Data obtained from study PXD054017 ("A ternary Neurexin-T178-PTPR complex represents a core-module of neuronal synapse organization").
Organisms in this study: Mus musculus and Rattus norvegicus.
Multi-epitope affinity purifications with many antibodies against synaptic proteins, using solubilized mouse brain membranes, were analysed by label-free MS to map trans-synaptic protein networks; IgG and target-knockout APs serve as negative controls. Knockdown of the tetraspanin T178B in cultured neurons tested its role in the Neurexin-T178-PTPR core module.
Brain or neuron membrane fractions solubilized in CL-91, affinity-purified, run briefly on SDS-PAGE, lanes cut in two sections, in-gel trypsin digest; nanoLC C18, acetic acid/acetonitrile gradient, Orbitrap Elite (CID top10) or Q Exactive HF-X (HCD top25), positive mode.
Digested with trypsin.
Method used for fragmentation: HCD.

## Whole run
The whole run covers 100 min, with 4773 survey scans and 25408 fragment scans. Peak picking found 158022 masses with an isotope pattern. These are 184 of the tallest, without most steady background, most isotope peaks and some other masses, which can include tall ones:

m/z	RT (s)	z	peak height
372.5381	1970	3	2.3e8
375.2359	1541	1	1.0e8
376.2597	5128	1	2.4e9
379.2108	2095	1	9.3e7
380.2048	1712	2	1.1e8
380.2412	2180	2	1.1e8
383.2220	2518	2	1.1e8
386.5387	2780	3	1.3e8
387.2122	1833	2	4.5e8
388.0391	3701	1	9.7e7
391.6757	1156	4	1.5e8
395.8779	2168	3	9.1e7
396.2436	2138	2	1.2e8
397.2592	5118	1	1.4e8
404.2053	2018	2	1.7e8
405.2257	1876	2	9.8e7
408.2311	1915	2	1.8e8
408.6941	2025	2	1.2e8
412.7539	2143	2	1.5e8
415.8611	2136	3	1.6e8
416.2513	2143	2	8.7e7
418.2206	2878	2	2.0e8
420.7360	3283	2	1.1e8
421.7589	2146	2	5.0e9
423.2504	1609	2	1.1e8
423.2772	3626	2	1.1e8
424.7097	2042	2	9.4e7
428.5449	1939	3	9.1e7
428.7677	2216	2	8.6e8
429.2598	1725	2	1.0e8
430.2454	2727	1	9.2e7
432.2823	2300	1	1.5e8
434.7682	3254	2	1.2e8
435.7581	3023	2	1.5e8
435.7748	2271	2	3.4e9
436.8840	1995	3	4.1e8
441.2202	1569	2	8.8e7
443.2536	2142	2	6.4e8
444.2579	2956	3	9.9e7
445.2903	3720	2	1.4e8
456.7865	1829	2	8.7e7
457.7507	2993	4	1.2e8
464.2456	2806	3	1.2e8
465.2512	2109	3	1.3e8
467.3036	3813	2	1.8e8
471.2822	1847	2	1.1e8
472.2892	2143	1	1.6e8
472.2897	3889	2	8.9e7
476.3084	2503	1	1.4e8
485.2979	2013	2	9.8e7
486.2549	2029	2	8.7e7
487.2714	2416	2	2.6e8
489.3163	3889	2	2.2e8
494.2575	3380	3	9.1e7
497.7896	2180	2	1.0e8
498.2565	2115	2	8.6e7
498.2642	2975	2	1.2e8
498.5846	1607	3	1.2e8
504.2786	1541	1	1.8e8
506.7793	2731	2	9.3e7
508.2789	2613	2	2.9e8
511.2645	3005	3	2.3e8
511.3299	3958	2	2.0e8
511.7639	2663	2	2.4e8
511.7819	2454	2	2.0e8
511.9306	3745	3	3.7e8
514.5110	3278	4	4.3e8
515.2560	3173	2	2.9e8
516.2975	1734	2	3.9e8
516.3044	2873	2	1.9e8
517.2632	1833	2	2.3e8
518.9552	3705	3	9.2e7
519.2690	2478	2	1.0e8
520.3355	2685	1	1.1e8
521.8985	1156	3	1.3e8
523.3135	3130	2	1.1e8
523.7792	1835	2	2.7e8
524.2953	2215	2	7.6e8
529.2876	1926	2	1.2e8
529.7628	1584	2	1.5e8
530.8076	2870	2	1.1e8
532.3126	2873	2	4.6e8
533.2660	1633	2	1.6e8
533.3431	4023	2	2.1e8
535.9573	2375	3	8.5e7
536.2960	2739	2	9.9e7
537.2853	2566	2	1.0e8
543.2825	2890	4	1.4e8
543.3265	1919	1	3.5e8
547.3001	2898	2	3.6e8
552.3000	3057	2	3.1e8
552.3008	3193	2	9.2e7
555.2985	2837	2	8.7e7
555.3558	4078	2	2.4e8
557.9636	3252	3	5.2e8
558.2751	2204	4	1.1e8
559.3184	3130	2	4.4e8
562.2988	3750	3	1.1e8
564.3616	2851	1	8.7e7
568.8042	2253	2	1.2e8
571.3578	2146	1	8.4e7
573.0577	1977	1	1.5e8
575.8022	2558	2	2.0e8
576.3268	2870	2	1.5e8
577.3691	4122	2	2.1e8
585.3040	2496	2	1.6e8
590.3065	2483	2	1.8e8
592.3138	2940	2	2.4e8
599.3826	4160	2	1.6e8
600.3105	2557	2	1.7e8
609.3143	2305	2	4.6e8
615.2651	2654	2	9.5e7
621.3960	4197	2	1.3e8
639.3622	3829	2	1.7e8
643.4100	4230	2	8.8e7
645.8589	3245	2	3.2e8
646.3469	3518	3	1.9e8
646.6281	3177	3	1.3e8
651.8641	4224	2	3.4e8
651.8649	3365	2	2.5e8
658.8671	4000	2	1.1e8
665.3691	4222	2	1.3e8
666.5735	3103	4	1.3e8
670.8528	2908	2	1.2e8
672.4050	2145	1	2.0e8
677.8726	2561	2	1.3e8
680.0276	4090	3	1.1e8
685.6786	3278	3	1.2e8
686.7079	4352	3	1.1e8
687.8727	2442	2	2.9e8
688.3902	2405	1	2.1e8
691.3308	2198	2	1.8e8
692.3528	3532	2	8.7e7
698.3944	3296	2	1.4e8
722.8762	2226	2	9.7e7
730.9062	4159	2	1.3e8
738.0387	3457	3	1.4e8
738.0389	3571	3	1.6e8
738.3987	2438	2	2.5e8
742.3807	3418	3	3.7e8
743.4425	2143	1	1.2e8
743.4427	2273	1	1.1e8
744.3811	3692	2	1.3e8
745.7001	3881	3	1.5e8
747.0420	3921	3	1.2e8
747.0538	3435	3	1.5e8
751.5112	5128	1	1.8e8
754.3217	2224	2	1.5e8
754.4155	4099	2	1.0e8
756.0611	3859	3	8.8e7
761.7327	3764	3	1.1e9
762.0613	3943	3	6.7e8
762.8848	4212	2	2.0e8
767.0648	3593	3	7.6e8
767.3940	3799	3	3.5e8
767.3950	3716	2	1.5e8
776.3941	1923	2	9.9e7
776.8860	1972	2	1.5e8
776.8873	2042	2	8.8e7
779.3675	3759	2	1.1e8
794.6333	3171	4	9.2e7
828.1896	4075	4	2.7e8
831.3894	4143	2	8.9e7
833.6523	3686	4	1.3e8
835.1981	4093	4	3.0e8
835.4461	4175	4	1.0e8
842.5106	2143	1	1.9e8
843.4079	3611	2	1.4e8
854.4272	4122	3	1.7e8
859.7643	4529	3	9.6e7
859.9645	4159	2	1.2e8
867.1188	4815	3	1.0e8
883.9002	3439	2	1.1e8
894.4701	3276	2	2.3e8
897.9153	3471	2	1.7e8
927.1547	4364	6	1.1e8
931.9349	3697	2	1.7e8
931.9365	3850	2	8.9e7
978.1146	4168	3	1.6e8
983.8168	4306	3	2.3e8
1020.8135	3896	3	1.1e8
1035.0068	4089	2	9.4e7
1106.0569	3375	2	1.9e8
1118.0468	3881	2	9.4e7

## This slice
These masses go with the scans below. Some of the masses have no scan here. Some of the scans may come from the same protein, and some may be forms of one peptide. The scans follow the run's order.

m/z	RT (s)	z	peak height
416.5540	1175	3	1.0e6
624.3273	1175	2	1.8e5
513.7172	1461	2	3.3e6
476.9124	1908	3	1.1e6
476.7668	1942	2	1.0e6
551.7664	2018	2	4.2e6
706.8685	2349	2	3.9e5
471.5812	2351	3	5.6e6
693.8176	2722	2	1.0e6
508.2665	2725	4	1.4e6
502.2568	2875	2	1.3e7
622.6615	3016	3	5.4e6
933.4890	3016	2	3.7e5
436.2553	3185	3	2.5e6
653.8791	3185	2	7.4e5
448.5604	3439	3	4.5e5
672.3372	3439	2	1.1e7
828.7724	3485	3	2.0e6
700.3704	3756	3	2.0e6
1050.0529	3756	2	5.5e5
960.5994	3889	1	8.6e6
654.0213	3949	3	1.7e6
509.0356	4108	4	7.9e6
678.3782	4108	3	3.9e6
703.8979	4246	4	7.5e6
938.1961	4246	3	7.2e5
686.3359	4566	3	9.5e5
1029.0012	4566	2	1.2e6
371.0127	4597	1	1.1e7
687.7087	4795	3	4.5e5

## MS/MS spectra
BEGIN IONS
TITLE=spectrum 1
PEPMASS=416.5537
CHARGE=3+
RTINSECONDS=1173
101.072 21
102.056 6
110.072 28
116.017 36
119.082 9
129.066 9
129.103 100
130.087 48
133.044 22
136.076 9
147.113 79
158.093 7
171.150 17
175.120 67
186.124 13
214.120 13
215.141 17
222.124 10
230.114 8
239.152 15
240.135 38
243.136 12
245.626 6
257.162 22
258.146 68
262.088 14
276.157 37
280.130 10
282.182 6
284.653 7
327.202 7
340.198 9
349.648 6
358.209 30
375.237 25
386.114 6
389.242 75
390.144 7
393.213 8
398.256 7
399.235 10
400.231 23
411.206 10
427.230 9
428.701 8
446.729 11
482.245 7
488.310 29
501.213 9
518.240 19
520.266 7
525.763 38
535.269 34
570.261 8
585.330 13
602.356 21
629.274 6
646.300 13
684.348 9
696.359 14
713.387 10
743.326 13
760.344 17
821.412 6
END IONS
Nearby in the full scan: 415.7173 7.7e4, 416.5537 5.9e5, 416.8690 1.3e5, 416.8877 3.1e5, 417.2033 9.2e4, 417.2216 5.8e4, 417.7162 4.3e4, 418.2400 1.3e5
Proposed sequence: KQTC(+57.02)QNVLEK
P(correct): 99%
Lower-ranked matches: n/a
Ion assignments: 129.103 y1-H2O; 147.113 y1; 389.242 y3; 258.146 y2-H2O; 130.087 y1-NH3; 240.135 b2-NH3; 276.157 y2; 358.209 b3; 488.310 y4; 257.162 b2; 133.044 immonium C(cam); 101.072 immonium Q; 602.356 y5; 518.240 b4; 760.344 b6; 215.141 int(LE-CO); 239.152 b2-H2O; 262.088 int(TC(+57.02)); 585.330 y5-NH3; 214.120 int(NV); 646.300 b5; 186.124 int(NV-CO); 243.136 int(LE); 713.387 y6-NH3; 340.198 b3-H2O; 501.213 b4-NH3; 230.114 int(QT); 390.144 int(QTC(+57.02)); 327.202 int(NVL); 102.056 immonium E; 629.274 b5-NH3

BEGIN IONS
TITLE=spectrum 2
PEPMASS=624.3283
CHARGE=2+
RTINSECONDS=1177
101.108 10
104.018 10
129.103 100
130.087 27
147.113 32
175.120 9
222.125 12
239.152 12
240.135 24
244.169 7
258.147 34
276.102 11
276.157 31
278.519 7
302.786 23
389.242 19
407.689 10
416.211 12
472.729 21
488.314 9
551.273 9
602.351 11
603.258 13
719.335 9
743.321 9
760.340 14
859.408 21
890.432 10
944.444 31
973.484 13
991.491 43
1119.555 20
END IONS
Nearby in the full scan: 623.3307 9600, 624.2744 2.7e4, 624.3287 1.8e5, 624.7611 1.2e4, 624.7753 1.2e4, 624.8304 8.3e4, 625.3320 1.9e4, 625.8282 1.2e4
Same neutral mass as scan 1, at another charge and at about the same time. The peaks in common include scan 1's b6, y1, y2, y3, y4 and y5.
Proposed sequence: KQTC(+57.02)QNVLEK
P(correct): 99%
Lower-ranked matches: n/a
Ion assignments: 129.103 y1-H2O; 991.491 y8; 258.147 y2-H2O; 147.113 y1; 276.157 y2; 130.087 y1-NH3; 240.135 b2-NH3; 859.408 b7; 1119.555 y9; 389.242 y3; 760.340 b6; 973.484 y8-H2O; 239.152 b2-H2O; 602.351 y5; 890.432 y7; 101.108 a1; 488.314 y4; 551.273 b9^2; 743.321 b6-NH3

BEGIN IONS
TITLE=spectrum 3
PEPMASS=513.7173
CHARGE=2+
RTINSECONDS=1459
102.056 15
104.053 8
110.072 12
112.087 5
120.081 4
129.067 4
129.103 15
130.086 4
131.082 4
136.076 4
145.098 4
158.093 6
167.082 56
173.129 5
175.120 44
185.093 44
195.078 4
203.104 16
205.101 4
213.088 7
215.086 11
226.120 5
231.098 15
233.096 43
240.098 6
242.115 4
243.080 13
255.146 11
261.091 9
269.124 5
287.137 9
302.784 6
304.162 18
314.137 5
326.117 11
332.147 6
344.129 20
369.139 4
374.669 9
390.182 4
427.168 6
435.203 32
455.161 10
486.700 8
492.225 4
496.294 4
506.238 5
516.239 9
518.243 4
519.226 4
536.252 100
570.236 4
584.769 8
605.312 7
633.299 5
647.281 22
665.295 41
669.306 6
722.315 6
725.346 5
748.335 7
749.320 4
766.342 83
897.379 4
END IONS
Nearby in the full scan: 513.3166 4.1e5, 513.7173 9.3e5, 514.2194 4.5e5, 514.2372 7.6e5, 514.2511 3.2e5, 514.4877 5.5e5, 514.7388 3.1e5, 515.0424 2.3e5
Proposed sequence: EMTETMER
P(correct): 99%
Lower-ranked matches: n/a
Ion assignments: 536.252 y4; 766.342 y6; 175.120 y1; 233.096 a2; 665.295 y5; 435.203 y3; 647.281 y5-H2O; 344.129 b3-H2O; 304.162 y2; 203.104 int(TE-CO); 102.056 a1; 231.098 int(TE); 243.080 b2-H2O; 287.137 y2-NH3; 374.669 y6-H2O^2; 261.091 b2; 104.053 immonium M; 748.335 y6-H2O; 213.088 int(TE-H2O); 158.093 y1-NH3; 332.147 int(TET); 112.087 immonium R-NH3; 314.137 int(TET-H2O); 518.243 y4-H2O; 519.226 y4-NH3; 749.320 y6-NH3; 897.379 y7

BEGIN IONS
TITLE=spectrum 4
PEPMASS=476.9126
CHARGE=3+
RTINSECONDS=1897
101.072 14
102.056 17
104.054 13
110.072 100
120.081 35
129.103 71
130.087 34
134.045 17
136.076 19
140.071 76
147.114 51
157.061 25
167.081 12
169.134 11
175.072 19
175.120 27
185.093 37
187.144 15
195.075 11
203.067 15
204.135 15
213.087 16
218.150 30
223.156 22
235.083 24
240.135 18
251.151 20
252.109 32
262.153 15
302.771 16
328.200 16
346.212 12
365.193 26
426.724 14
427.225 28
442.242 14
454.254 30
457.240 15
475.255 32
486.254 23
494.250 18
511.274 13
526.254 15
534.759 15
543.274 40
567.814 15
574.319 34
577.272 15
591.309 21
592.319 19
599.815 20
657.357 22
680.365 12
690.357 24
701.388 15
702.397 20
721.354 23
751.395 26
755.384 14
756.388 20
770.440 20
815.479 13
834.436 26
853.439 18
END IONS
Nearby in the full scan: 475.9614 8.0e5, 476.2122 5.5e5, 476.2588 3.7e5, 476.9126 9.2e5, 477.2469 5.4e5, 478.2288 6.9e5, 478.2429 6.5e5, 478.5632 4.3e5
Proposed sequence: ETLNHLM(+15.99)VEQAK
P(correct): 99%
Lower-ranked matches: n/a
Ion assignments: 110.072 immonium H; 129.103 y1-H2O; 147.114 y1; 543.274 y9^2; 130.087 y1-NH3; 574.319 y5; 475.255 y4; 454.254 y8-CH4SO^2; 218.150 y2; 365.193 int(LNH); 834.436 y7; 690.357 b6-H2O; 721.354 y6; 486.254 y8^2; 657.357 y6-CH4SO; 591.309 y10-NH3^2; 770.440 y7-CH4SO; 599.815 y10^2; 102.056 a1; 328.200 y3-H2O; 213.087 b2-H2O; 534.759 y9-NH3^2; 567.814 y10-CH4SO^2; 577.272 b5-H2O; 457.240 y4-H2O; 101.072 immonium Q; 104.054 immonium M; 511.274 y9-CH4SO^2; 346.212 y3

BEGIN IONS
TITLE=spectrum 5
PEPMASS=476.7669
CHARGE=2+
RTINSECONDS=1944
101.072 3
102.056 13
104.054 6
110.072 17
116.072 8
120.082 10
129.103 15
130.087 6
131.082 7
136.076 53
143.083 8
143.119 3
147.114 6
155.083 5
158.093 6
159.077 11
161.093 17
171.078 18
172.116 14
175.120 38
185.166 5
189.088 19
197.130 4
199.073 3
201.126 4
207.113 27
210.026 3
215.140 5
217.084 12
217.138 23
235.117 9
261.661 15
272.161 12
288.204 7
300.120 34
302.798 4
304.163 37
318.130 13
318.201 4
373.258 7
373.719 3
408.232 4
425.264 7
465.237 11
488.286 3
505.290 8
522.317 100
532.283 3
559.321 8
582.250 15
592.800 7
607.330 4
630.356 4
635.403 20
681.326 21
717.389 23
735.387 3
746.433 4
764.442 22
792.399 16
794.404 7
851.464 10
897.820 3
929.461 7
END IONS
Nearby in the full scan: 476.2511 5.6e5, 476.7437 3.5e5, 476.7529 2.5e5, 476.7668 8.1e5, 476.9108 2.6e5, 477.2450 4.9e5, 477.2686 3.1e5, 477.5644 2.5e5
Proposed sequence: TSELPHLR
P(correct): 99%
Lower-ranked matches: n/a
Ion assignments: 522.317 y4; 175.120 y1; 300.120 b3-H2O; 764.442 y6; 635.403 y5; 189.088 b2; 171.078 b2-H2O; 161.093 a2; 110.072 immonium H; 261.661 y4^2; 102.056 immonium E; 318.130 b3; 217.084 int(SE); 505.290 y4-NH3; 425.264 y3; 288.204 y2; 158.093 y1-NH3; 408.232 y3-NH3; 746.433 y6-H2O; 318.201 y5^2; 373.719 y6-H2O^2; 199.073 int(SE-H2O)
Another precursor seems to contribute: TGLVYDER, charge 2, m/z 476.74; its peaks: 159.077 b2; 272.161 b3; 304.163 y2; 582.250 y4; 681.326 y5; 794.404 y6

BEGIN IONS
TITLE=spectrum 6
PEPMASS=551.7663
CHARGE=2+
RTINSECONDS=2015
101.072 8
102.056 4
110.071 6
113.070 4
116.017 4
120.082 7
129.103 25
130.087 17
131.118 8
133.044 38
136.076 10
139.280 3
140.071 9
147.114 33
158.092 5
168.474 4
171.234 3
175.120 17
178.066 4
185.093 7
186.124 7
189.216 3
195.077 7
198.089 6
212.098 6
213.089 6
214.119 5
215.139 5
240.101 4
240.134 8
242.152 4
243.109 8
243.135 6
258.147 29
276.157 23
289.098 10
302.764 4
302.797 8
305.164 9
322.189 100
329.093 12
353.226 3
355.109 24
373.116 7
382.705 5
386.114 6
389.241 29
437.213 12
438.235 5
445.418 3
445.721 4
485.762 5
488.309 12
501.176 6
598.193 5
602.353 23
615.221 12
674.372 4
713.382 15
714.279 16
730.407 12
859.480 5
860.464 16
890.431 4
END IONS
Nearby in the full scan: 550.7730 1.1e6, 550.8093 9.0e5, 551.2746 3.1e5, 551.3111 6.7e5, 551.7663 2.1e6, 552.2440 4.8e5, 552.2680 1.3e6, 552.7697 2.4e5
Compared with scan 1, this peptide measures about 145.12 Da lighter. Recurring here: that scan's y1, y2, y3, y4 and y5. Shifted by that mass: scan 1's b3 to 213.089 (b2 here), b4 to 373.116 (b3 here), b5 to 501.176 (b4 here), b6 to 615.221 (b5 here).
Proposed sequence: (-17.03)-QTC(+57.02)QNVLEK
P(correct): 99%
Lower-ranked matches: n/a
Ion assignments: 133.044 immonium C(cam); 147.114 y1; 258.147 y2-H2O; 389.241 y3; 129.103 y1-H2O; 355.109 b3-H2O; 602.353 y5; 276.157 y2; 130.087 y1-NH3; 714.279 b6; 713.382 y6-NH3; 437.213 y7-NH3^2; 615.221 b5; 730.407 y6; 488.309 y4; 289.098 int(C(+57.02)Q); 243.109 int(QN); 101.072 immonium Q; 186.124 int(NV-CO); 185.093 a2; 373.116 b3; 195.077 b2-H2O; 243.135 int(LE); 501.176 b4; 213.089 b2; 598.193 b5-NH3; 215.139 int(LE-CO); 214.119 int(NV); 890.431 y7; 102.056 immonium E; 445.721 y7^2

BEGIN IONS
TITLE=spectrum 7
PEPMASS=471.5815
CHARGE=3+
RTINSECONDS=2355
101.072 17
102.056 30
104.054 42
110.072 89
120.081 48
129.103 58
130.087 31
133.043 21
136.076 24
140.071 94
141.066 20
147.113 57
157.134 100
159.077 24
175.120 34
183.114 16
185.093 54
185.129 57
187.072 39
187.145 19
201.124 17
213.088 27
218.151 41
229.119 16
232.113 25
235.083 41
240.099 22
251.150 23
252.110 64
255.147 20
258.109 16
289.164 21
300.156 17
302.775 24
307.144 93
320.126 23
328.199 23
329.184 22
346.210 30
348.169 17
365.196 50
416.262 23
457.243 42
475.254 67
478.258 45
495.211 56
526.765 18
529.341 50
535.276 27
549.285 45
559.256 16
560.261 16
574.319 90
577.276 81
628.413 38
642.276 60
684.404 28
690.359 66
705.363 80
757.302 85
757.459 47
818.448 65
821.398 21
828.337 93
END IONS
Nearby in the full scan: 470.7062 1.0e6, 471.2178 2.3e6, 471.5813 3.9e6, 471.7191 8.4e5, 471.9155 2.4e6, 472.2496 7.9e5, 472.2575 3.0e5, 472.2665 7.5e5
Relative to scan 4, the neutral mass is about 15.99 Da lighter. Recurring here: scan 4's y1, y2, y3, y4 and y5. Moved by the same mass, divided by the ion's charge: scan 4's y6 to 705.363, y7 to 818.448, y8^2 to 478.258, y9^2 to 535.276.
Proposed sequence: ETLNHLMVEQAK
P(correct): 99%
Lower-ranked matches: n/a
Ion assignments: 574.319 y5; 110.072 immonium H; 577.276 b5-H2O; 705.363 y6; 475.254 y4; 690.359 b6-H2O; 818.448 y7; 129.103 y1-H2O; 147.113 y1; 365.196 int(LNH); 478.258 y8^2; 457.243 y4-H2O; 104.054 immonium M; 218.151 y2; 130.087 y1-NH3; 102.056 a1; 346.210 y3; 213.088 b2-H2O; 535.276 y9^2; 328.199 y3-H2O; 329.184 y3-NH3; 821.398 b7-H2O; 526.765 y9-NH3^2; 101.072 immonium Q; 201.124 y2-NH3
Another precursor seems to contribute: IADFGMC(+57.02)K, charge 2, m/z 471.22; its peaks: 185.129 b2; 300.156 b3; 307.144 y2; 495.211 y4; 642.276 y5; 757.302 y6; 828.337 y7

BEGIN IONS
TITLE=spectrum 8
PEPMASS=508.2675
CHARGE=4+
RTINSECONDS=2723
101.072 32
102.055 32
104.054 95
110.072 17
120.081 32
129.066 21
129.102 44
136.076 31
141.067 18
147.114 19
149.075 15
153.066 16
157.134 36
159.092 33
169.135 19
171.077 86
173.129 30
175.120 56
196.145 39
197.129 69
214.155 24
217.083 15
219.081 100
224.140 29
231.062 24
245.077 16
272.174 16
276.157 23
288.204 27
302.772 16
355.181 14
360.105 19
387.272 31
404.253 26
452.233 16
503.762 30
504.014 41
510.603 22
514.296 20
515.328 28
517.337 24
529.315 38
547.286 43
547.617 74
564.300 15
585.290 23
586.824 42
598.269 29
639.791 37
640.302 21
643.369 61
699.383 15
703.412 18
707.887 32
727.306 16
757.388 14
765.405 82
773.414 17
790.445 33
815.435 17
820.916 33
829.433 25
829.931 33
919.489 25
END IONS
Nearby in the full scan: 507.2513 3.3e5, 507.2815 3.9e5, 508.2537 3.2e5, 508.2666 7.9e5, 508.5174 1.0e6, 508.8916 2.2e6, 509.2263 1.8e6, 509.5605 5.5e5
Proposed sequence: QLMQDELDRKEEQVLR
P(correct): 99%
Lower-ranked matches: n/a
Ion assignments: 104.054 immonium M; 765.405 y12^2; 643.369 y10^2; 175.120 y1; 586.824 y9^2; 504.014 parent-NH3^4; 529.315 y8^2; 829.931 y13^2 13C; 820.916 y13-NH3^2; 102.055 immonium E; 707.887 y11^2; 101.072 a1; 387.272 y3; 503.762 parent-H2O^4; 598.269 b5-H2O; 224.140 b2-H2O; 515.328 y4; 288.204 y2; 829.433 y13^2; 214.155 a2; 510.603 y12^3; 773.414 y6; 245.077 int(DE); 727.306 b6-H2O; 217.083 int(DE-CO); 699.383 y11-NH3^2; 355.181 b3-H2O

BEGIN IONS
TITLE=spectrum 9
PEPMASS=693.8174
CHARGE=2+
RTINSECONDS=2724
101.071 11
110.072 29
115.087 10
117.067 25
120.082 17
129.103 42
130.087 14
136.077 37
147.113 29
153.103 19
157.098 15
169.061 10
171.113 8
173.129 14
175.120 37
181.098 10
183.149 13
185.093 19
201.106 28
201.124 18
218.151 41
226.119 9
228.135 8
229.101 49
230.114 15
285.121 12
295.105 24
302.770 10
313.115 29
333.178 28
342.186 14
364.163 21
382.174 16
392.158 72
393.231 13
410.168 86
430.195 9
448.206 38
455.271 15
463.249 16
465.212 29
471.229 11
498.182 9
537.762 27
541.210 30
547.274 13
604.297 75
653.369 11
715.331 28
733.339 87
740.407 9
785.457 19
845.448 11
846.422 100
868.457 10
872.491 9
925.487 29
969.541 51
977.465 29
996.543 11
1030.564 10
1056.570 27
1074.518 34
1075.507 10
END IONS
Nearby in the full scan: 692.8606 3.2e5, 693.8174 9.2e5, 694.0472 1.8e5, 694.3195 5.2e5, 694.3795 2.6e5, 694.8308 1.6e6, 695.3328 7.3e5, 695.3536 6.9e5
Proposed sequence: (-17.03)-QGGSPMIEGVDDAK
P(correct): 99%
Lower-ranked matches: n/a
Ion assignments: 846.422 y8; 733.339 y7; 410.168 b5; 604.297 y6; 392.158 b5-H2O; 229.101 int(PM); 129.103 y1-H2O; 218.151 y2; 448.206 y4; 1074.518 y10; 541.210 b6; 147.113 y1; 313.115 b4; 977.465 y9; 201.106 int(PM-CO); 333.178 y3; 715.331 y7-H2O; 537.762 y10^2; 295.105 b4-H2O; 185.093 int(SP); 201.124 y2-NH3; 382.174 a5; 157.098 int(GV); 342.186 int(PMI); 130.087 y1-NH3; 547.274 y5; 285.121 a4; 101.071 immonium Q; 471.229 int(PMIE); 169.061 b2; 430.195 y4-H2O

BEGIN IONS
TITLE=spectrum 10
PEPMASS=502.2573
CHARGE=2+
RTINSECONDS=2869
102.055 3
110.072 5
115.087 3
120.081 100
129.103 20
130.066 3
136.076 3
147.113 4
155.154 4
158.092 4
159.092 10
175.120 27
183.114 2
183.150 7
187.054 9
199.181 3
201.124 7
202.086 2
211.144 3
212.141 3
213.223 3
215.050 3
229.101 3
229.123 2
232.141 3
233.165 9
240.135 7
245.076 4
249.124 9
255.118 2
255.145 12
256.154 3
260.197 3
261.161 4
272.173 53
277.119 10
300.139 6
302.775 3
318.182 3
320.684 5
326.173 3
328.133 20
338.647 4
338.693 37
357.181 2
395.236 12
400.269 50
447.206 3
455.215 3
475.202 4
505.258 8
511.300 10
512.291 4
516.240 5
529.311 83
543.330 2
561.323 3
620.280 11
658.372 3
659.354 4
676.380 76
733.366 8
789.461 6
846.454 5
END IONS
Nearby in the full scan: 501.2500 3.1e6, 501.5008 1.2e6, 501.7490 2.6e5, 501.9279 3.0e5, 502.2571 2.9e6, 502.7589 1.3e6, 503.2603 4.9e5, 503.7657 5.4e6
Proposed sequence: C(+39.99)ALFEKPR
P(correct): 75%
Lower-ranked matches: anything else (prob. 25%)
Ion assignments: 120.081 immonium F; 529.311 y4; 676.380 y5; 272.173 y2; 400.269 y3; 338.693 y5^2; 175.120 y1; 328.133 b3; 255.145 y2-NH3; 395.236 y6^2; 277.119 int(FE); 511.300 y4-H2O; 233.165 int(LF-CO); 249.124 int(FE-CO); 187.054 a2; 789.461 y6; 300.139 a3; 659.354 y5-NH3; 475.202 b4; 261.161 int(LF); 158.092 y1-NH3; 102.055 immonium E; 215.050 b2; 256.154 y4-H2O^2; 447.206 a4; 658.372 y5-H2O

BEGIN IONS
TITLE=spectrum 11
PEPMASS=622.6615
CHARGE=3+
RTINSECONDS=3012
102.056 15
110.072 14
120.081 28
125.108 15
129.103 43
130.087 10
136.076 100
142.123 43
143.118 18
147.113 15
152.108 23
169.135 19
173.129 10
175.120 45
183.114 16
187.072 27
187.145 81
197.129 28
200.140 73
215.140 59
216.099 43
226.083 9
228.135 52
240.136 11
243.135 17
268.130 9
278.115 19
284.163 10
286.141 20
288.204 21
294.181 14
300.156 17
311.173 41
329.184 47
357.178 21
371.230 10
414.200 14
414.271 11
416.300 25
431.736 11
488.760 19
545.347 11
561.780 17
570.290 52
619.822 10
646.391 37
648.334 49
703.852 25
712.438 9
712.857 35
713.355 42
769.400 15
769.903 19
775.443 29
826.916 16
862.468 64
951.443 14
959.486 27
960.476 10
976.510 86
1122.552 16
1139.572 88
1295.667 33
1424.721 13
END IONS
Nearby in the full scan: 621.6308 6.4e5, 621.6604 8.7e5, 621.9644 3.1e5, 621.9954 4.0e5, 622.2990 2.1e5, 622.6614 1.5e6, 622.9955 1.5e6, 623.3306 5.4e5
Proposed sequence: LTNLEGVYNSETEKLR
P(correct): 99%
Lower-ranked matches: n/a
Ion assignments: 136.076 immonium Y; 1139.572 y9; 976.510 y8; 187.145 a2; 200.140 y3-NH3^2; 862.468 y7; 215.140 b2; 228.135 int(NL); 570.290 y9^2; 648.334 y11^2; 329.184 b3; 175.120 y1; 216.099 int(TN); 713.355 y12^2 13C; 311.173 b3-H2O; 646.391 y5; 712.857 y12^2; 1295.667 y11; 197.129 b2-H2O; 187.072 int(EG); 959.486 y8-NH3; 703.852 y12-H2O^2; 416.300 y3; 288.204 y2; 357.178 int(NLE); 286.141 int(EGV); 278.115 int(YN); 488.760 y8^2; 769.903 y13^2 13C; 561.780 y9-NH3^2; 243.135 int(LE); 300.156 int(LEG); 1122.552 y9-NH3; 102.056 immonium E; 769.400 y13^2; 414.200 int(NLEG); 1424.721 y12; 545.347 y4; 431.736 y7^2; 371.230 int(EKL); 619.822 y10^2; 268.130 int(EGV-H2O)

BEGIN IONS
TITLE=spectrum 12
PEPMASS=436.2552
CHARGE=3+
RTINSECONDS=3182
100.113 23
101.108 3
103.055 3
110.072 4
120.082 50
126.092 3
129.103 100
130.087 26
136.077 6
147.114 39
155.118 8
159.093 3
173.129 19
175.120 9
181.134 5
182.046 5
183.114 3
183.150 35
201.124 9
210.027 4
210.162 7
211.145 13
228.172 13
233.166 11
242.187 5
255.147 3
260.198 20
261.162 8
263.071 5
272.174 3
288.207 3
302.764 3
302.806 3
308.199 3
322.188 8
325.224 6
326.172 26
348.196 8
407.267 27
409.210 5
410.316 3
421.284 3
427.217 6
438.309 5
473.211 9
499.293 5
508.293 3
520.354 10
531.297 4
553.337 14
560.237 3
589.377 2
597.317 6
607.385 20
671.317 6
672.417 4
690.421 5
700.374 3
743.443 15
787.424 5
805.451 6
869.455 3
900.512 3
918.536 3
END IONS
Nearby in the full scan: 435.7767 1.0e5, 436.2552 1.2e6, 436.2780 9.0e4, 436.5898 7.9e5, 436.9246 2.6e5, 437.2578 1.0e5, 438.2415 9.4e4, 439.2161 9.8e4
Proposed sequence: KVPLDM(+15.99)SLFLK
P(correct): 99%
Lower-ranked matches: n/a
Ion assignments: 129.103 y1-H2O; 120.082 immonium F; 147.114 y1; 407.267 y3; 326.172 int(PLD); 130.087 y1-NH3; 607.385 y5; 260.198 y2; 553.337 b5; 211.145 b2-NH3; 228.172 b2; 520.354 y4; 473.211 int(PLDM(+15.99)); 348.196 int(SLF); 210.162 b2-H2O; 805.451 y7-CH4SO; 325.224 b3; 242.187 y2-H2O; 438.309 b4; 690.421 y6-CH4SO; 421.284 b4-NH3; 869.455 y7; 918.536 y8-CH4SO; 101.108 a1; 560.237 int(PLDM(+15.99)S); 410.316 a4; 308.199 b3-NH3; 700.374 b6; 589.377 y5-H2O

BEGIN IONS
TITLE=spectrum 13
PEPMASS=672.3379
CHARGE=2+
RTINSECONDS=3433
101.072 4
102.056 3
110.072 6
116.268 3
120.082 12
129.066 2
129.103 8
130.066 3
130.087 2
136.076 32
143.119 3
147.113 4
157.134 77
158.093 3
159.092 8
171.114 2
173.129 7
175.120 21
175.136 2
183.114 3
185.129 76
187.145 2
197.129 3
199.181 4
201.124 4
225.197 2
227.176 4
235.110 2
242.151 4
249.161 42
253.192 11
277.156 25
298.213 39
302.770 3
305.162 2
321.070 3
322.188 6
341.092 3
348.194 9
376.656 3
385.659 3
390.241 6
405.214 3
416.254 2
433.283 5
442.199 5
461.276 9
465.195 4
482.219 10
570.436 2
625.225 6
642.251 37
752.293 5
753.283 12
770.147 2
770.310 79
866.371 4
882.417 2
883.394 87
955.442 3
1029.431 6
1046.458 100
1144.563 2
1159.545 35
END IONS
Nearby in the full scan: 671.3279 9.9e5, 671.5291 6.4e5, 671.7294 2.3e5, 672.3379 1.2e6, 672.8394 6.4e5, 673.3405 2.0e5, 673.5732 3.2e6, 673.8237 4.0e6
Proposed sequence: AIIYLQC(+57.02)C(+57.02)FR
P(correct): 99%
Lower-ranked matches: n/a
Ion assignments: 1046.458 y7; 883.394 y6; 770.310 y5; 157.134 a2; 185.129 b2; 249.161 int(IY-CO); 298.213 b3; 642.251 y4; 1159.545 y8; 136.076 immonium Y; 277.156 int(IY); 175.120 y1; 120.082 immonium F; 753.283 y5-NH3; 482.219 y3; 461.276 b4; 322.188 y2; 625.225 y4-NH3; 1029.431 y7-NH3; 390.241 int(IIY); 433.283 a4; 442.199 y6^2; 866.371 y6-NH3; 242.151 int(LQ); 465.195 y3-NH3; 199.181 int(II-CO); 227.176 int(II); 101.072 immonium Q; 405.214 int(YLQ); 321.070 int(C(+57.02)C(+57.02)); 158.093 y1-NH3; 385.659 y5^2; 305.162 y2-NH3

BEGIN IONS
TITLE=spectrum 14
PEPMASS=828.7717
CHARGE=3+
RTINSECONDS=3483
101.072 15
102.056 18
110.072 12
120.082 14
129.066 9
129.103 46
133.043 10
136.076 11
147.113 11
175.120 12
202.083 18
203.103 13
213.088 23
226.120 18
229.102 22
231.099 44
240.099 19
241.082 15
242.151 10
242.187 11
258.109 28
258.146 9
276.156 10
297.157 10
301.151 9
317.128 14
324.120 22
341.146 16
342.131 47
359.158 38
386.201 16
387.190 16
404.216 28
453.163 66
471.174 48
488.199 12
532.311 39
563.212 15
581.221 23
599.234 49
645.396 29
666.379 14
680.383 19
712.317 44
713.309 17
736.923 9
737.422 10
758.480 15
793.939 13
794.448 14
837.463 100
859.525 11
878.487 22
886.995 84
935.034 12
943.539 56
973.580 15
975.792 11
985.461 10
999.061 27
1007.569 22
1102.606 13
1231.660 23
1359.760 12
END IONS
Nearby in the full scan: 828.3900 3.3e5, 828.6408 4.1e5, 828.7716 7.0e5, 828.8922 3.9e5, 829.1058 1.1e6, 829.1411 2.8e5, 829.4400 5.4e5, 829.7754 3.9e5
Proposed sequence: (-17.03)-QETEQLVSNLKEENTLLKQEK
P(correct): 99%
Lower-ranked matches: n/a
Ion assignments: 837.463 y14^2; 886.995 y15^2; 453.163 b4-H2O; 943.539 y16^2; 599.234 b5; 471.174 b4; 342.131 b3; 129.103 y1-H2O; 231.099 int(ET); 712.317 b6; 532.311 y4; 359.158 int(TEQ); 645.396 y5; 404.216 y3; 258.109 int(EQ); 999.061 y17-NH3^2; 213.088 a2; 581.221 b5-H2O; 1231.660 y10; 1007.569 y17^2; 878.487 y15-NH3^2; 324.120 b3-H2O; 680.383 y11^2; 240.099 int(EQ-H2O); 102.056 immonium E; 202.083 int(SN); 386.201 y3-H2O; 341.146 int(TEQ-H2O); 387.190 y3-NH3; 758.480 y6; 101.072 immonium Q; 241.082 b2; 973.580 y8; 203.103 int(ET-CO); 1102.606 y9; 793.939 y13^2; 488.199 int(ETEQ); 1359.760 y11; 242.187 int(LK); 147.113 y1; 859.525 y7; 242.151 int(QL); 737.422 y12^2 13C; 276.156 y2; 736.923 y12^2; 301.151 int(VSN); 258.146 y2-H2O

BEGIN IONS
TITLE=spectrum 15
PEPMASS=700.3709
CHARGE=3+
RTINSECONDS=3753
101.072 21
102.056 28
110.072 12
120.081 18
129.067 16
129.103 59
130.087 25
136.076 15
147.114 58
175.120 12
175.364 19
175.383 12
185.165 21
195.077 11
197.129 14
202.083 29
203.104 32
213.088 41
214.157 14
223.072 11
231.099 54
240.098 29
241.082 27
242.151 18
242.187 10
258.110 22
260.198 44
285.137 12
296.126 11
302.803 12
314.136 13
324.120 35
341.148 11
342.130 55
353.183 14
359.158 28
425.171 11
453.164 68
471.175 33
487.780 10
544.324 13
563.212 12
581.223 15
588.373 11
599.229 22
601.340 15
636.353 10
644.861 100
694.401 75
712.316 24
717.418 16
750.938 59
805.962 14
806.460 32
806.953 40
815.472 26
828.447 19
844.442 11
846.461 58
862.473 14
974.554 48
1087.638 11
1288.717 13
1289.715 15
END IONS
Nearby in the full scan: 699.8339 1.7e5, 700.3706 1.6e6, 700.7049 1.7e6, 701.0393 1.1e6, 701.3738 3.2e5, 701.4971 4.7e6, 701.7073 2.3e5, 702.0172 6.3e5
Compared with scan 14, this peptide measures about 385.20 Da lighter. Recurring here: that scan's b2, b3, b4, b5, b6 and y1. Shifted by that mass: that scan's y5 to 260.198 (y2 here), y8 to 588.373 (y5 here), y9 to 717.418 (y6 here), y10 to 846.461 (y7 here), y11 to 974.554 (y8 here).
Proposed sequence: (-17.03)-QETEQLVSNLKEENTLLK
P(correct): 99%
Lower-ranked matches: n/a
Ion assignments: 644.861 y11^2; 694.401 y12^2; 453.164 b4-H2O; 750.938 y13^2; 129.103 y1-H2O; 147.114 y1; 846.461 y7; 342.130 b3; 231.099 int(ET); 974.554 y8; 260.198 y2; 213.088 a2; 324.120 b3-H2O; 471.175 b4; 203.104 int(ET-CO); 806.460 y14-NH3^2; 202.083 int(SN); 240.098 int(EQ-H2O); 102.056 immonium E; 359.158 int(TEQ); 241.082 b2; 130.087 y1-NH3; 712.316 b6; 599.229 b5; 258.110 int(EQ); 101.072 immonium Q; 828.447 y7-H2O; 242.151 int(QL); 717.418 y6; 1289.715 y11 13C; 601.340 y10^2; 581.223 b5-H2O; 214.157 int(QL-CO); 805.962 y14-H2O^2; 1288.717 y11; 544.324 y9^2; 314.136 a3; 223.072 b2-H2O; 341.148 int(TEQ-H2O); 588.373 y5; 1087.638 y9; 487.780 y8^2; 242.187 y2-H2O; 636.353 y11-NH3^2

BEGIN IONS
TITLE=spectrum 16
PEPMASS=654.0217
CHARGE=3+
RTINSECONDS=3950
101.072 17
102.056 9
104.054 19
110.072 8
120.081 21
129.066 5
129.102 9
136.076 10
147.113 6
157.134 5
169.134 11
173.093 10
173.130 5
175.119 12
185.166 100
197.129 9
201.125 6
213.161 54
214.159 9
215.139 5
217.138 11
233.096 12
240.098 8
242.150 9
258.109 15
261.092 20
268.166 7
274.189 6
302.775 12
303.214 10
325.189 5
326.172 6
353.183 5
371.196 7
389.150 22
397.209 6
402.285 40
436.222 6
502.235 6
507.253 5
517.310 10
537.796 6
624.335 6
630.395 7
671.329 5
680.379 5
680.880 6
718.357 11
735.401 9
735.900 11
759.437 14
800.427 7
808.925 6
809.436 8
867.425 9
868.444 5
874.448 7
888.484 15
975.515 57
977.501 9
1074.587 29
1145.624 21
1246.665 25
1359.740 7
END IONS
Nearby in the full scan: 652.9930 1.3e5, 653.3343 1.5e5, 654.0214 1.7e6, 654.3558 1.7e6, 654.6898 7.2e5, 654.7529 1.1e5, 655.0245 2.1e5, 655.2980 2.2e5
Proposed sequence: VLMEQLTAVSEELDVRK
P(correct): 99%
Lower-ranked matches: n/a
Ion assignments: 185.166 a2; 975.515 y8; 213.161 b2; 402.285 y3; 1074.587 y9; 1246.665 y11; 389.150 int(MEQ); 1145.624 y10; 261.092 int(ME); 104.054 immonium M; 101.072 immonium Q; 258.109 int(EQ); 888.484 y7; 759.437 y6; 233.096 int(ME-CO); 735.900 y13-NH3^2; 173.093 int(TA); 517.310 y4; 303.214 y2; 242.150 int(QL); 129.102 y1-H2O; 102.056 immonium E; 197.129 int(LT-H2O); 735.401 y13-H2O^2; 240.098 int(EQ-H2O); 874.448 y15^2; 630.395 y5; 1359.740 y12; 371.196 int(EQL); 502.235 int(LMEQ); 147.113 y1; 537.796 y9^2; 808.925 y14^2; 680.880 y12^2 13C; 215.139 int(LT); 680.379 y12^2; 353.183 int(EQL-H2O)

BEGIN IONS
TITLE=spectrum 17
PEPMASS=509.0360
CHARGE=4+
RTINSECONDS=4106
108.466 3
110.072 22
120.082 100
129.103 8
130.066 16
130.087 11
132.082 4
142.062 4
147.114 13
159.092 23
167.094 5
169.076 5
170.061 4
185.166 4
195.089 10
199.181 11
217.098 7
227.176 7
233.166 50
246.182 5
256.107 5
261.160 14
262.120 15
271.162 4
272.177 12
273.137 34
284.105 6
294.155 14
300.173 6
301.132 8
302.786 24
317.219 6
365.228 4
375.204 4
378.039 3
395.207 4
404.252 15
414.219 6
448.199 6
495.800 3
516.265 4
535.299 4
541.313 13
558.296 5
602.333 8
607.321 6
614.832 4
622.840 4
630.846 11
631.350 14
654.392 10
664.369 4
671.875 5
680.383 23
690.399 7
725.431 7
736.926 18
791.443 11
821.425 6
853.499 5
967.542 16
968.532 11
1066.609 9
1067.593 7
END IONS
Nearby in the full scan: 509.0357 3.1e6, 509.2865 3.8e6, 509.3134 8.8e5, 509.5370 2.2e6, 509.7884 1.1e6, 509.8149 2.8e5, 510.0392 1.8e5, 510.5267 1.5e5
Proposed sequence: LFNWIVGHVNQALHSAVK
P(correct): 99%
Lower-ranked matches: n/a
Ion assignments: 120.082 immonium F; 233.166 a2; 273.137 int(NW-CO); 159.092 immonium W; 680.383 y13^2; 110.072 immonium H; 736.926 y14^2; 967.542 y9; 404.252 y4; 262.120 int(FN); 294.155 int(VGH); 261.160 b2; 631.350 y12^2 13C; 541.313 y5; 147.114 y1; 272.177 int(WI-CO); 130.087 y1-NH3; 630.846 y12^2; 195.089 int(GH); 654.392 y6; 1066.609 y10; 301.132 int(NW); 602.333 y11^2; 129.103 y1-H2O; 725.431 y7; 448.199 int(FNW); 317.219 y3; 300.173 int(WI); 414.219 int(NWI); 167.094 int(GH-CO); 246.182 y2; 853.499 y8; 671.875 y13-NH3^2; 375.204 b3; 271.162 y5^2; 395.207 int(HSAV)

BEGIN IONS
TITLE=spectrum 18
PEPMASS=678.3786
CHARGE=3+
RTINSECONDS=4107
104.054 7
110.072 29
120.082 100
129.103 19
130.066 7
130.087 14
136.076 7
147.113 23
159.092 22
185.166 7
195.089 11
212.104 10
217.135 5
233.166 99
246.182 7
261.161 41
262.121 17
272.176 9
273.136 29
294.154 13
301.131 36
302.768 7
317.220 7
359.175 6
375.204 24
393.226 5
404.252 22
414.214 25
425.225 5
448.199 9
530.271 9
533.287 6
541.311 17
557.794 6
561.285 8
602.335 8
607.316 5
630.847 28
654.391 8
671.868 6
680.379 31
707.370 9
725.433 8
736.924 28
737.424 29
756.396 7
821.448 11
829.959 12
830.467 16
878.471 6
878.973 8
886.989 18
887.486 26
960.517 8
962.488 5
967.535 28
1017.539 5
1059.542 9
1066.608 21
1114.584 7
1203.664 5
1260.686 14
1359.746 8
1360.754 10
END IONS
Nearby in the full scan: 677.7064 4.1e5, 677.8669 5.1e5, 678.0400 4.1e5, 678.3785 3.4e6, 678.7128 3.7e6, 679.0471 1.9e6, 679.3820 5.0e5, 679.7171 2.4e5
The same neutral mass as scan 17, in a different charge state and at about the same time. The peaks in common include that scan's y6, y7, y9, y10, y11^2, y12^2, y13^2 and y14^2.
Proposed sequence: LFNWIVGHVNQALHSAVK
P(correct): 99%
Lower-ranked matches: n/a
Ion assignments: 120.082 immonium F; 233.166 a2; 261.161 b2; 301.131 int(NW); 680.379 y13^2; 737.424 y14^2 13C; 110.072 immonium H; 273.136 int(NW-CO); 736.924 y14^2; 967.535 y9; 630.847 y12^2; 887.486 y16^2 13C; 414.214 int(NWI); 375.204 b3; 147.113 y1; 159.092 immonium W; 404.252 y4; 1066.608 y10; 129.103 y1-H2O; 886.989 y16^2; 541.311 y5; 262.121 int(FN); 830.467 b7; 130.087 y1-NH3; 1260.686 y12; 829.959 y15^2; 195.089 int(GH); 821.448 y15-NH3^2; 1360.754 y13 13C; 448.199 int(FNW); 602.335 y11^2; 561.285 b4; 960.517 y17^2; 878.973 y16-NH3^2 13C; 654.391 y6; 1359.746 y13; 725.433 y7; 246.182 y2; 317.220 y3; 533.287 a4; 671.868 y13-NH3^2; 878.471 y16-NH3^2; 1203.664 y11; 393.226 int(VGHV)

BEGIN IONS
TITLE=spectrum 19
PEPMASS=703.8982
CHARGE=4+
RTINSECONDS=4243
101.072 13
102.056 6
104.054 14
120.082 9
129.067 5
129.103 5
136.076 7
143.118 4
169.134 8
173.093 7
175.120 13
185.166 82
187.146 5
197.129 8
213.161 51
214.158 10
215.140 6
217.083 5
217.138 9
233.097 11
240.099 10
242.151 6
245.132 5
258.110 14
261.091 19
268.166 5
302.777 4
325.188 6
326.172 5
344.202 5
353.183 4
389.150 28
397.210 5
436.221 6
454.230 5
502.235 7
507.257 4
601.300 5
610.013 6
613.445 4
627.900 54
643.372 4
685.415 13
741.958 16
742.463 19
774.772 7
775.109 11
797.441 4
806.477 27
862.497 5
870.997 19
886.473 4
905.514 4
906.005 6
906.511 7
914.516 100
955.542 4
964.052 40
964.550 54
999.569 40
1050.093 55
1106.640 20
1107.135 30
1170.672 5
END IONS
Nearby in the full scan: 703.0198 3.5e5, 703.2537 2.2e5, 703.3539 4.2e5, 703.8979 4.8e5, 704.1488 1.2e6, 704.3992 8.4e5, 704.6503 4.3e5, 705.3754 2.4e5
Relative to scan 16, this peptide measures about 852.52 Da heavier. Recurring here: scan 16's b2. Moved by the same mass, divided by the ion's charge: that scan's y9^2 to 964.052 (y16^2 here), y12^2 to 1106.640 (y19^2 here).
Proposed sequence: VLMEQLTAVSEELDVRKEEVLILR
P(correct): 99%
Lower-ranked matches: n/a
Ion assignments: 914.516 y15^2; 185.166 a2; 1050.093 y18^2; 964.550 y16^2 13C; 627.900 y10^2; 213.161 b2; 964.052 y16^2; 999.569 y17^2; 1107.135 y19^2 13C; 389.150 int(MEQ); 806.477 y13^2; 1106.640 y19^2; 870.997 y14^2; 261.091 int(ME); 742.463 y12^2 13C; 741.958 y12^2; 258.110 int(EQ); 104.054 immonium M; 101.072 immonium Q; 685.415 y11^2; 175.120 y1; 233.097 int(ME-CO); 240.099 int(EQ-H2O); 217.138 int(LM-CO); 197.129 int(LT-H2O); 173.093 int(TA); 502.235 int(LMEQ); 906.511 y15-NH3^2 13C; 215.140 int(LT); 242.151 int(QL); 610.013 y15^3; 102.056 immonium E; 906.005 y15-NH3^2; 1170.672 y20^2; 601.300 b5; 245.132 int(LM); 187.146 int(LT-CO); 344.202 b3; 217.083 int(SE); 613.445 y5; 886.473 b8; 905.514 y15-H2O^2; 955.542 y16-NH3^2

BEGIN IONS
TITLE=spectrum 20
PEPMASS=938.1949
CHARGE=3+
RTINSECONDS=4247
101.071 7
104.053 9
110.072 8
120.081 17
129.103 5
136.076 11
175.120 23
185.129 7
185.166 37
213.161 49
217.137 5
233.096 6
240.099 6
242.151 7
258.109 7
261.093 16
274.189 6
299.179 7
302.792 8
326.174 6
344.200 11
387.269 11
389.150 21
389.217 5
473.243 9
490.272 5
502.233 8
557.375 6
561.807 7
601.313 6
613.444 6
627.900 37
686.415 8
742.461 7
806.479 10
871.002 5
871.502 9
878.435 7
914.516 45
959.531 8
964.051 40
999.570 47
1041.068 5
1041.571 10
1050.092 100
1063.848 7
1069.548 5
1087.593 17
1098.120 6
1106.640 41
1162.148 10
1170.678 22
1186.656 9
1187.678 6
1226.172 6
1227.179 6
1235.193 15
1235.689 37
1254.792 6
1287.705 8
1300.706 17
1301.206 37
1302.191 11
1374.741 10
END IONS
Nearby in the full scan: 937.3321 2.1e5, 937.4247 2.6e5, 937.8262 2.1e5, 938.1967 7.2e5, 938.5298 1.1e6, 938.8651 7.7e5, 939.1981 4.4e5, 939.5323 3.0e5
Same neutral mass as scan 19, at another charge and at about the same time. Shared peaks include scan 19's y13^2, y14^2, y15^2, y16^2, y17^2, y18^2, y19^2 and y20^2.
Proposed sequence: VLMEQLTAVSEELDVRKEEVLILR
P(correct): 99%
Lower-ranked matches: n/a
Ion assignments: 1050.092 y18^2; 213.161 b2; 999.570 y17^2; 914.516 y15^2; 1106.640 y19^2; 964.051 y16^2; 627.900 y10^2; 185.166 a2; 1301.206 y22^2 13C; 1235.689 y21^2 13C; 175.120 y1; 1170.678 y20^2; 389.150 int(MEQ); 1300.706 y22^2; 261.093 int(ME); 1235.193 y21^2; 344.200 b3; 1041.571 y18-NH3^2; 806.479 y13^2; 1162.148 y20-NH3^2; 104.053 immonium M; 871.502 y14^2 13C; 473.243 b4; 502.233 int(LMEQ); 258.109 int(EQ); 242.151 int(QL); 101.071 immonium Q; 601.313 b5; 240.099 int(EQ-H2O); 233.096 int(ME-CO); 1254.792 y10; 1098.120 y19-NH3^2; 613.444 y5; 1226.172 y21-H2O^2; 871.002 y14^2

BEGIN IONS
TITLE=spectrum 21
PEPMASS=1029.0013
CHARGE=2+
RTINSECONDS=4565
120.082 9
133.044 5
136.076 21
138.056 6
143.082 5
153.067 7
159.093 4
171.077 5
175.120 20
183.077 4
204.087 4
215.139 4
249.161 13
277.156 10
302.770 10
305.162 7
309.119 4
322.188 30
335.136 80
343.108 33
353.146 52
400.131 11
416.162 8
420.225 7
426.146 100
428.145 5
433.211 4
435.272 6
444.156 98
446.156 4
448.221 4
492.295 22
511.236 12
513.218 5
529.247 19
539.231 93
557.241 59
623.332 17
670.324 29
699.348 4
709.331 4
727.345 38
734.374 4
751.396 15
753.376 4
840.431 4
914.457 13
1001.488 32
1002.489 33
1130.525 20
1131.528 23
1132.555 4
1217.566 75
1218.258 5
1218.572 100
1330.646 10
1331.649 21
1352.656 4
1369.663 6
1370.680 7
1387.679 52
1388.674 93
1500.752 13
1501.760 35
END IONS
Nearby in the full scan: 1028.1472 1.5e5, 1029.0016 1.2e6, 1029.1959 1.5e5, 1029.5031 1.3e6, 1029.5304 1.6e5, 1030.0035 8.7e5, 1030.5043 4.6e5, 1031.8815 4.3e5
Proposed sequence: (-17.03)-QAC(+57.02)TLLGISESYQMGIFR
P(correct): 99%
Lower-ranked matches: n/a
Ion assignments: 426.146 b4-H2O; 1218.572 y10 13C; 444.156 b4; 539.231 b5-H2O; 1217.566 y10; 557.241 b5; 1387.679 y12; 727.345 b7; 343.108 b3; 1002.489 y8 13C; 1001.488 y8; 322.188 y2; 670.324 b6; 1131.528 y9 13C; 492.295 y4; 136.076 immonium Y; 1130.525 y9; 175.120 y1; 529.247 a5; 623.332 y5; 751.396 y6; 914.457 y7; 1500.752 y13; 1330.646 y11; 120.082 immonium F; 416.162 a4; 305.162 y2-NH3; 435.272 y3; 1369.663 y12-H2O; 133.044 immonium C(cam); 699.348 a7; 734.374 y6-NH3; 709.331 b7-H2O; 215.139 int(TL); 183.077 b2; 840.431 b8

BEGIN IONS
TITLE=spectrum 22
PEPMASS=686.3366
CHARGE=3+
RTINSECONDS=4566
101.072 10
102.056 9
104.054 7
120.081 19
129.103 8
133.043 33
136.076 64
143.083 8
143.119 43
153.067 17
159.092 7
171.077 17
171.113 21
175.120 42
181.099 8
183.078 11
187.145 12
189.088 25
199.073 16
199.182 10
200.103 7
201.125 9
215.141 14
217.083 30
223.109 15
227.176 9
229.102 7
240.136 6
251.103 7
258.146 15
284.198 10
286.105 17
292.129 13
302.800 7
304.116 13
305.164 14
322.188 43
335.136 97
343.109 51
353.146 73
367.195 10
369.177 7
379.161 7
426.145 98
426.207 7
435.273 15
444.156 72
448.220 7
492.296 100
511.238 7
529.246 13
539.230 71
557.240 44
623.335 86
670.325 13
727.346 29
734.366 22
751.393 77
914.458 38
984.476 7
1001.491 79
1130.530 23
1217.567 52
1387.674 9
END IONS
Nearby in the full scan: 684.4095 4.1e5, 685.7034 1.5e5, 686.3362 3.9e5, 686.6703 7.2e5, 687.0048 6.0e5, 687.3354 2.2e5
The same neutral mass as scan 21, in a different charge state and at about the same time. The peaks in common include that scan's y4, y5, y6, y7, y8, y9, y10 and y12.
Proposed sequence: (-17.03)-QAC(+57.02)TLLGISESYQMGIFR
P(correct): 99%
Lower-ranked matches: n/a
Ion assignments: 492.296 y4; 426.145 b4-H2O; 623.335 y5; 1001.491 y8; 751.393 y6; 444.156 b4; 539.230 b5-H2O; 136.076 immonium Y; 1217.567 y10; 343.109 b3; 557.240 b5; 322.188 y2; 143.119 int(LG-CO); 175.120 y1; 914.458 y7; 133.043 immonium C(cam); 217.083 int(SE); 727.346 b7; 189.088 int(SE-CO); 1130.530 y9; 734.366 y6-NH3; 171.113 int(LG); 120.081 immonium F; 286.105 int(SES-H2O); 199.073 int(SE-H2O); 435.273 y3; 258.146 int(GIS); 223.109 int(SY-CO); 215.141 int(TL); 305.164 y2-NH3; 292.129 int(YQ); 670.325 b6; 304.116 int(SES); 529.246 a5; 187.145 int(TL-CO); 183.078 b2; 284.198 int(LLG); 199.182 int(LL-CO); 101.072 immonium Q; 102.056 immonium E; 201.125 int(IS); 227.176 int(LL); 1387.674 y12; 104.054 immonium M; 251.103 int(SY); 379.161 int(SYQ); 240.136 int(GIS-H2O)

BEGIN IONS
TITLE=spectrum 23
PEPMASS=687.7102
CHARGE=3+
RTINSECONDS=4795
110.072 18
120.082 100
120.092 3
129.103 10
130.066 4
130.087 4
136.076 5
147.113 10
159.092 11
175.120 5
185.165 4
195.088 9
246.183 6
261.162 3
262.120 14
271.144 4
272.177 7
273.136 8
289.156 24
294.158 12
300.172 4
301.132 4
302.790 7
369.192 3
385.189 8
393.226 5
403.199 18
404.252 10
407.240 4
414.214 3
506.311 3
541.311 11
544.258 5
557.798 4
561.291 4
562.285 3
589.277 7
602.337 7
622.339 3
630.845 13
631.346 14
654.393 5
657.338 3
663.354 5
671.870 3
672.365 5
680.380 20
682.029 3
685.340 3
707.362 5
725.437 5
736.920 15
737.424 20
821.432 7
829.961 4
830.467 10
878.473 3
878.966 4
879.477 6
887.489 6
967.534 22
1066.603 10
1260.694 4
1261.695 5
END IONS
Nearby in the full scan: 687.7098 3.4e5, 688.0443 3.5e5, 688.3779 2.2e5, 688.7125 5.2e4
Relative to scan 17, this peptide measures about 27.99 Da heavier. Shared peaks include scan 17's y6, y7, y9, y10, y11^2, y12^2, y13^2 and y14^2. Shifted by that mass: that scan's b2 to 289.156, b3 to 403.199.
Proposed sequence: (+27.99)-LFNWIVGHVNQALHSAVK
P(correct): 80%
Lower-ranked matches: anything else (prob. 20%)
Ion assignments: 120.082 immonium F; 289.156 b2; 967.534 y9; 680.380 y13^2; 737.424 y14^2 13C; 110.072 immonium H; 403.199 b3; 736.920 y14^2; 631.346 y12^2 13C; 262.120 int(FN); 630.845 y12^2; 294.158 int(VGH); 159.092 immonium W; 541.311 y5; 129.103 y1-H2O; 404.252 y4; 147.113 y1; 1066.603 y10; 195.088 int(GH); 273.136 int(NW-CO); 385.189 b3-H2O; 272.177 int(WI-CO); 602.337 y11^2; 589.277 b4; 246.183 y2; 725.437 y7; 654.393 y6; 1261.695 y12 13C; 672.365 y13-NH3^2 13C; 393.226 int(VGHV); 130.087 y1-NH3; 829.961 y15^2; 407.240 int(IVGH); 271.144 b2-H2O; 301.132 int(NW); 1260.694 y12; 300.172 int(WI); 671.870 y13-NH3^2; 414.214 int(NWI); 878.473 y16-NH3^2; 685.340 b5-NH3; 622.339 y12-NH3^2; 261.162 a2; 682.029 parent-NH3^3

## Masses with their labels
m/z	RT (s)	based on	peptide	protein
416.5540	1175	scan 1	KQTC(+57.02)QNVLEK	Myo5a
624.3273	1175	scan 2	KQTC(+57.02)QNVLEK	Myo5a
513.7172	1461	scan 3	EMTETMER	Myo5a
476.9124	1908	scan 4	ETLNHLM(+15.99)VEQAK	Myo5a
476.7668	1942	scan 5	TSELPHLR	Myo5a
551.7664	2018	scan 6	(-17.03)-QTC(+57.02)QNVLEK	Myo5a
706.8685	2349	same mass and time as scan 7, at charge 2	ETLNHLMVEQAK	Myo5a
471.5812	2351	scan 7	ETLNHLMVEQAK	Myo5a
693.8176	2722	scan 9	(-17.03)-QGGSPMIEGVDDAK	Myo5a
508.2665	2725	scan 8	QLMQDELDRKEEQVLR	Myo5a
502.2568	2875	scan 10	C(+39.99)ALFEKPR (uncertain)	Myo5a, if the peptide is right
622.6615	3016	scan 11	LTNLEGVYNSETEKLR	Myo5a
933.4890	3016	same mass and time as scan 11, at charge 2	LTNLEGVYNSETEKLR	Myo5a
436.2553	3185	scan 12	KVPLDM(+15.99)SLFLK	Myo5a
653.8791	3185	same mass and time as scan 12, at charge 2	KVPLDM(+15.99)SLFLK	Myo5a
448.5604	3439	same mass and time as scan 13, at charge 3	AIIYLQC(+57.02)C(+57.02)FR	Myo5a
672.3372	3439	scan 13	AIIYLQC(+57.02)C(+57.02)FR	Myo5a
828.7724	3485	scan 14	(-17.03)-QETEQLVSNLKEENTLLKQEK	Myo5a
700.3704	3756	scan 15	(-17.03)-QETEQLVSNLKEENTLLK	Myo5a
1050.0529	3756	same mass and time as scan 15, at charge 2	(-17.03)-QETEQLVSNLKEENTLLK	Myo5a
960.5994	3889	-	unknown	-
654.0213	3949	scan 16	VLMEQLTAVSEELDVRK	Myo5a
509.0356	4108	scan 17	LFNWIVGHVNQALHSAVK	Myo5a
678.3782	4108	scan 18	LFNWIVGHVNQALHSAVK	Myo5a
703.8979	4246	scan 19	VLMEQLTAVSEELDVRKEEVLILR	Myo5a
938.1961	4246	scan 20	VLMEQLTAVSEELDVRKEEVLILR	Myo5a
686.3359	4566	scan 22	(-17.03)-QAC(+57.02)TLLGISESYQMGIFR	Myo5a
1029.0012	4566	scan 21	(-17.03)-QAC(+57.02)TLLGISESYQMGIFR	Myo5a
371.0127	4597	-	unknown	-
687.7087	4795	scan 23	(+27.99)-LFNWIVGHVNQALHSAVK (uncertain)	Myo5a, if the peptide is right

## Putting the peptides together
- Scans 1, 2, 3, 4, 5, 6, 7, 8, 9, 11, 12, 13, 14, 15, 16, 17, 18, 19, 20, 21 and 22: 16 peptides of Unconventional myosin-Va (Myo5a, Q9QYF3, Rattus norvegicus). These scans cover residues 56-63, 290-303, 310-327, 411-428, 724-733, 888-897, 950-965, 1018-1058, 1147-1157, 1170-1185 and 1247-1270 of its 1828 residues. Scans 10 and 23 may belong here too.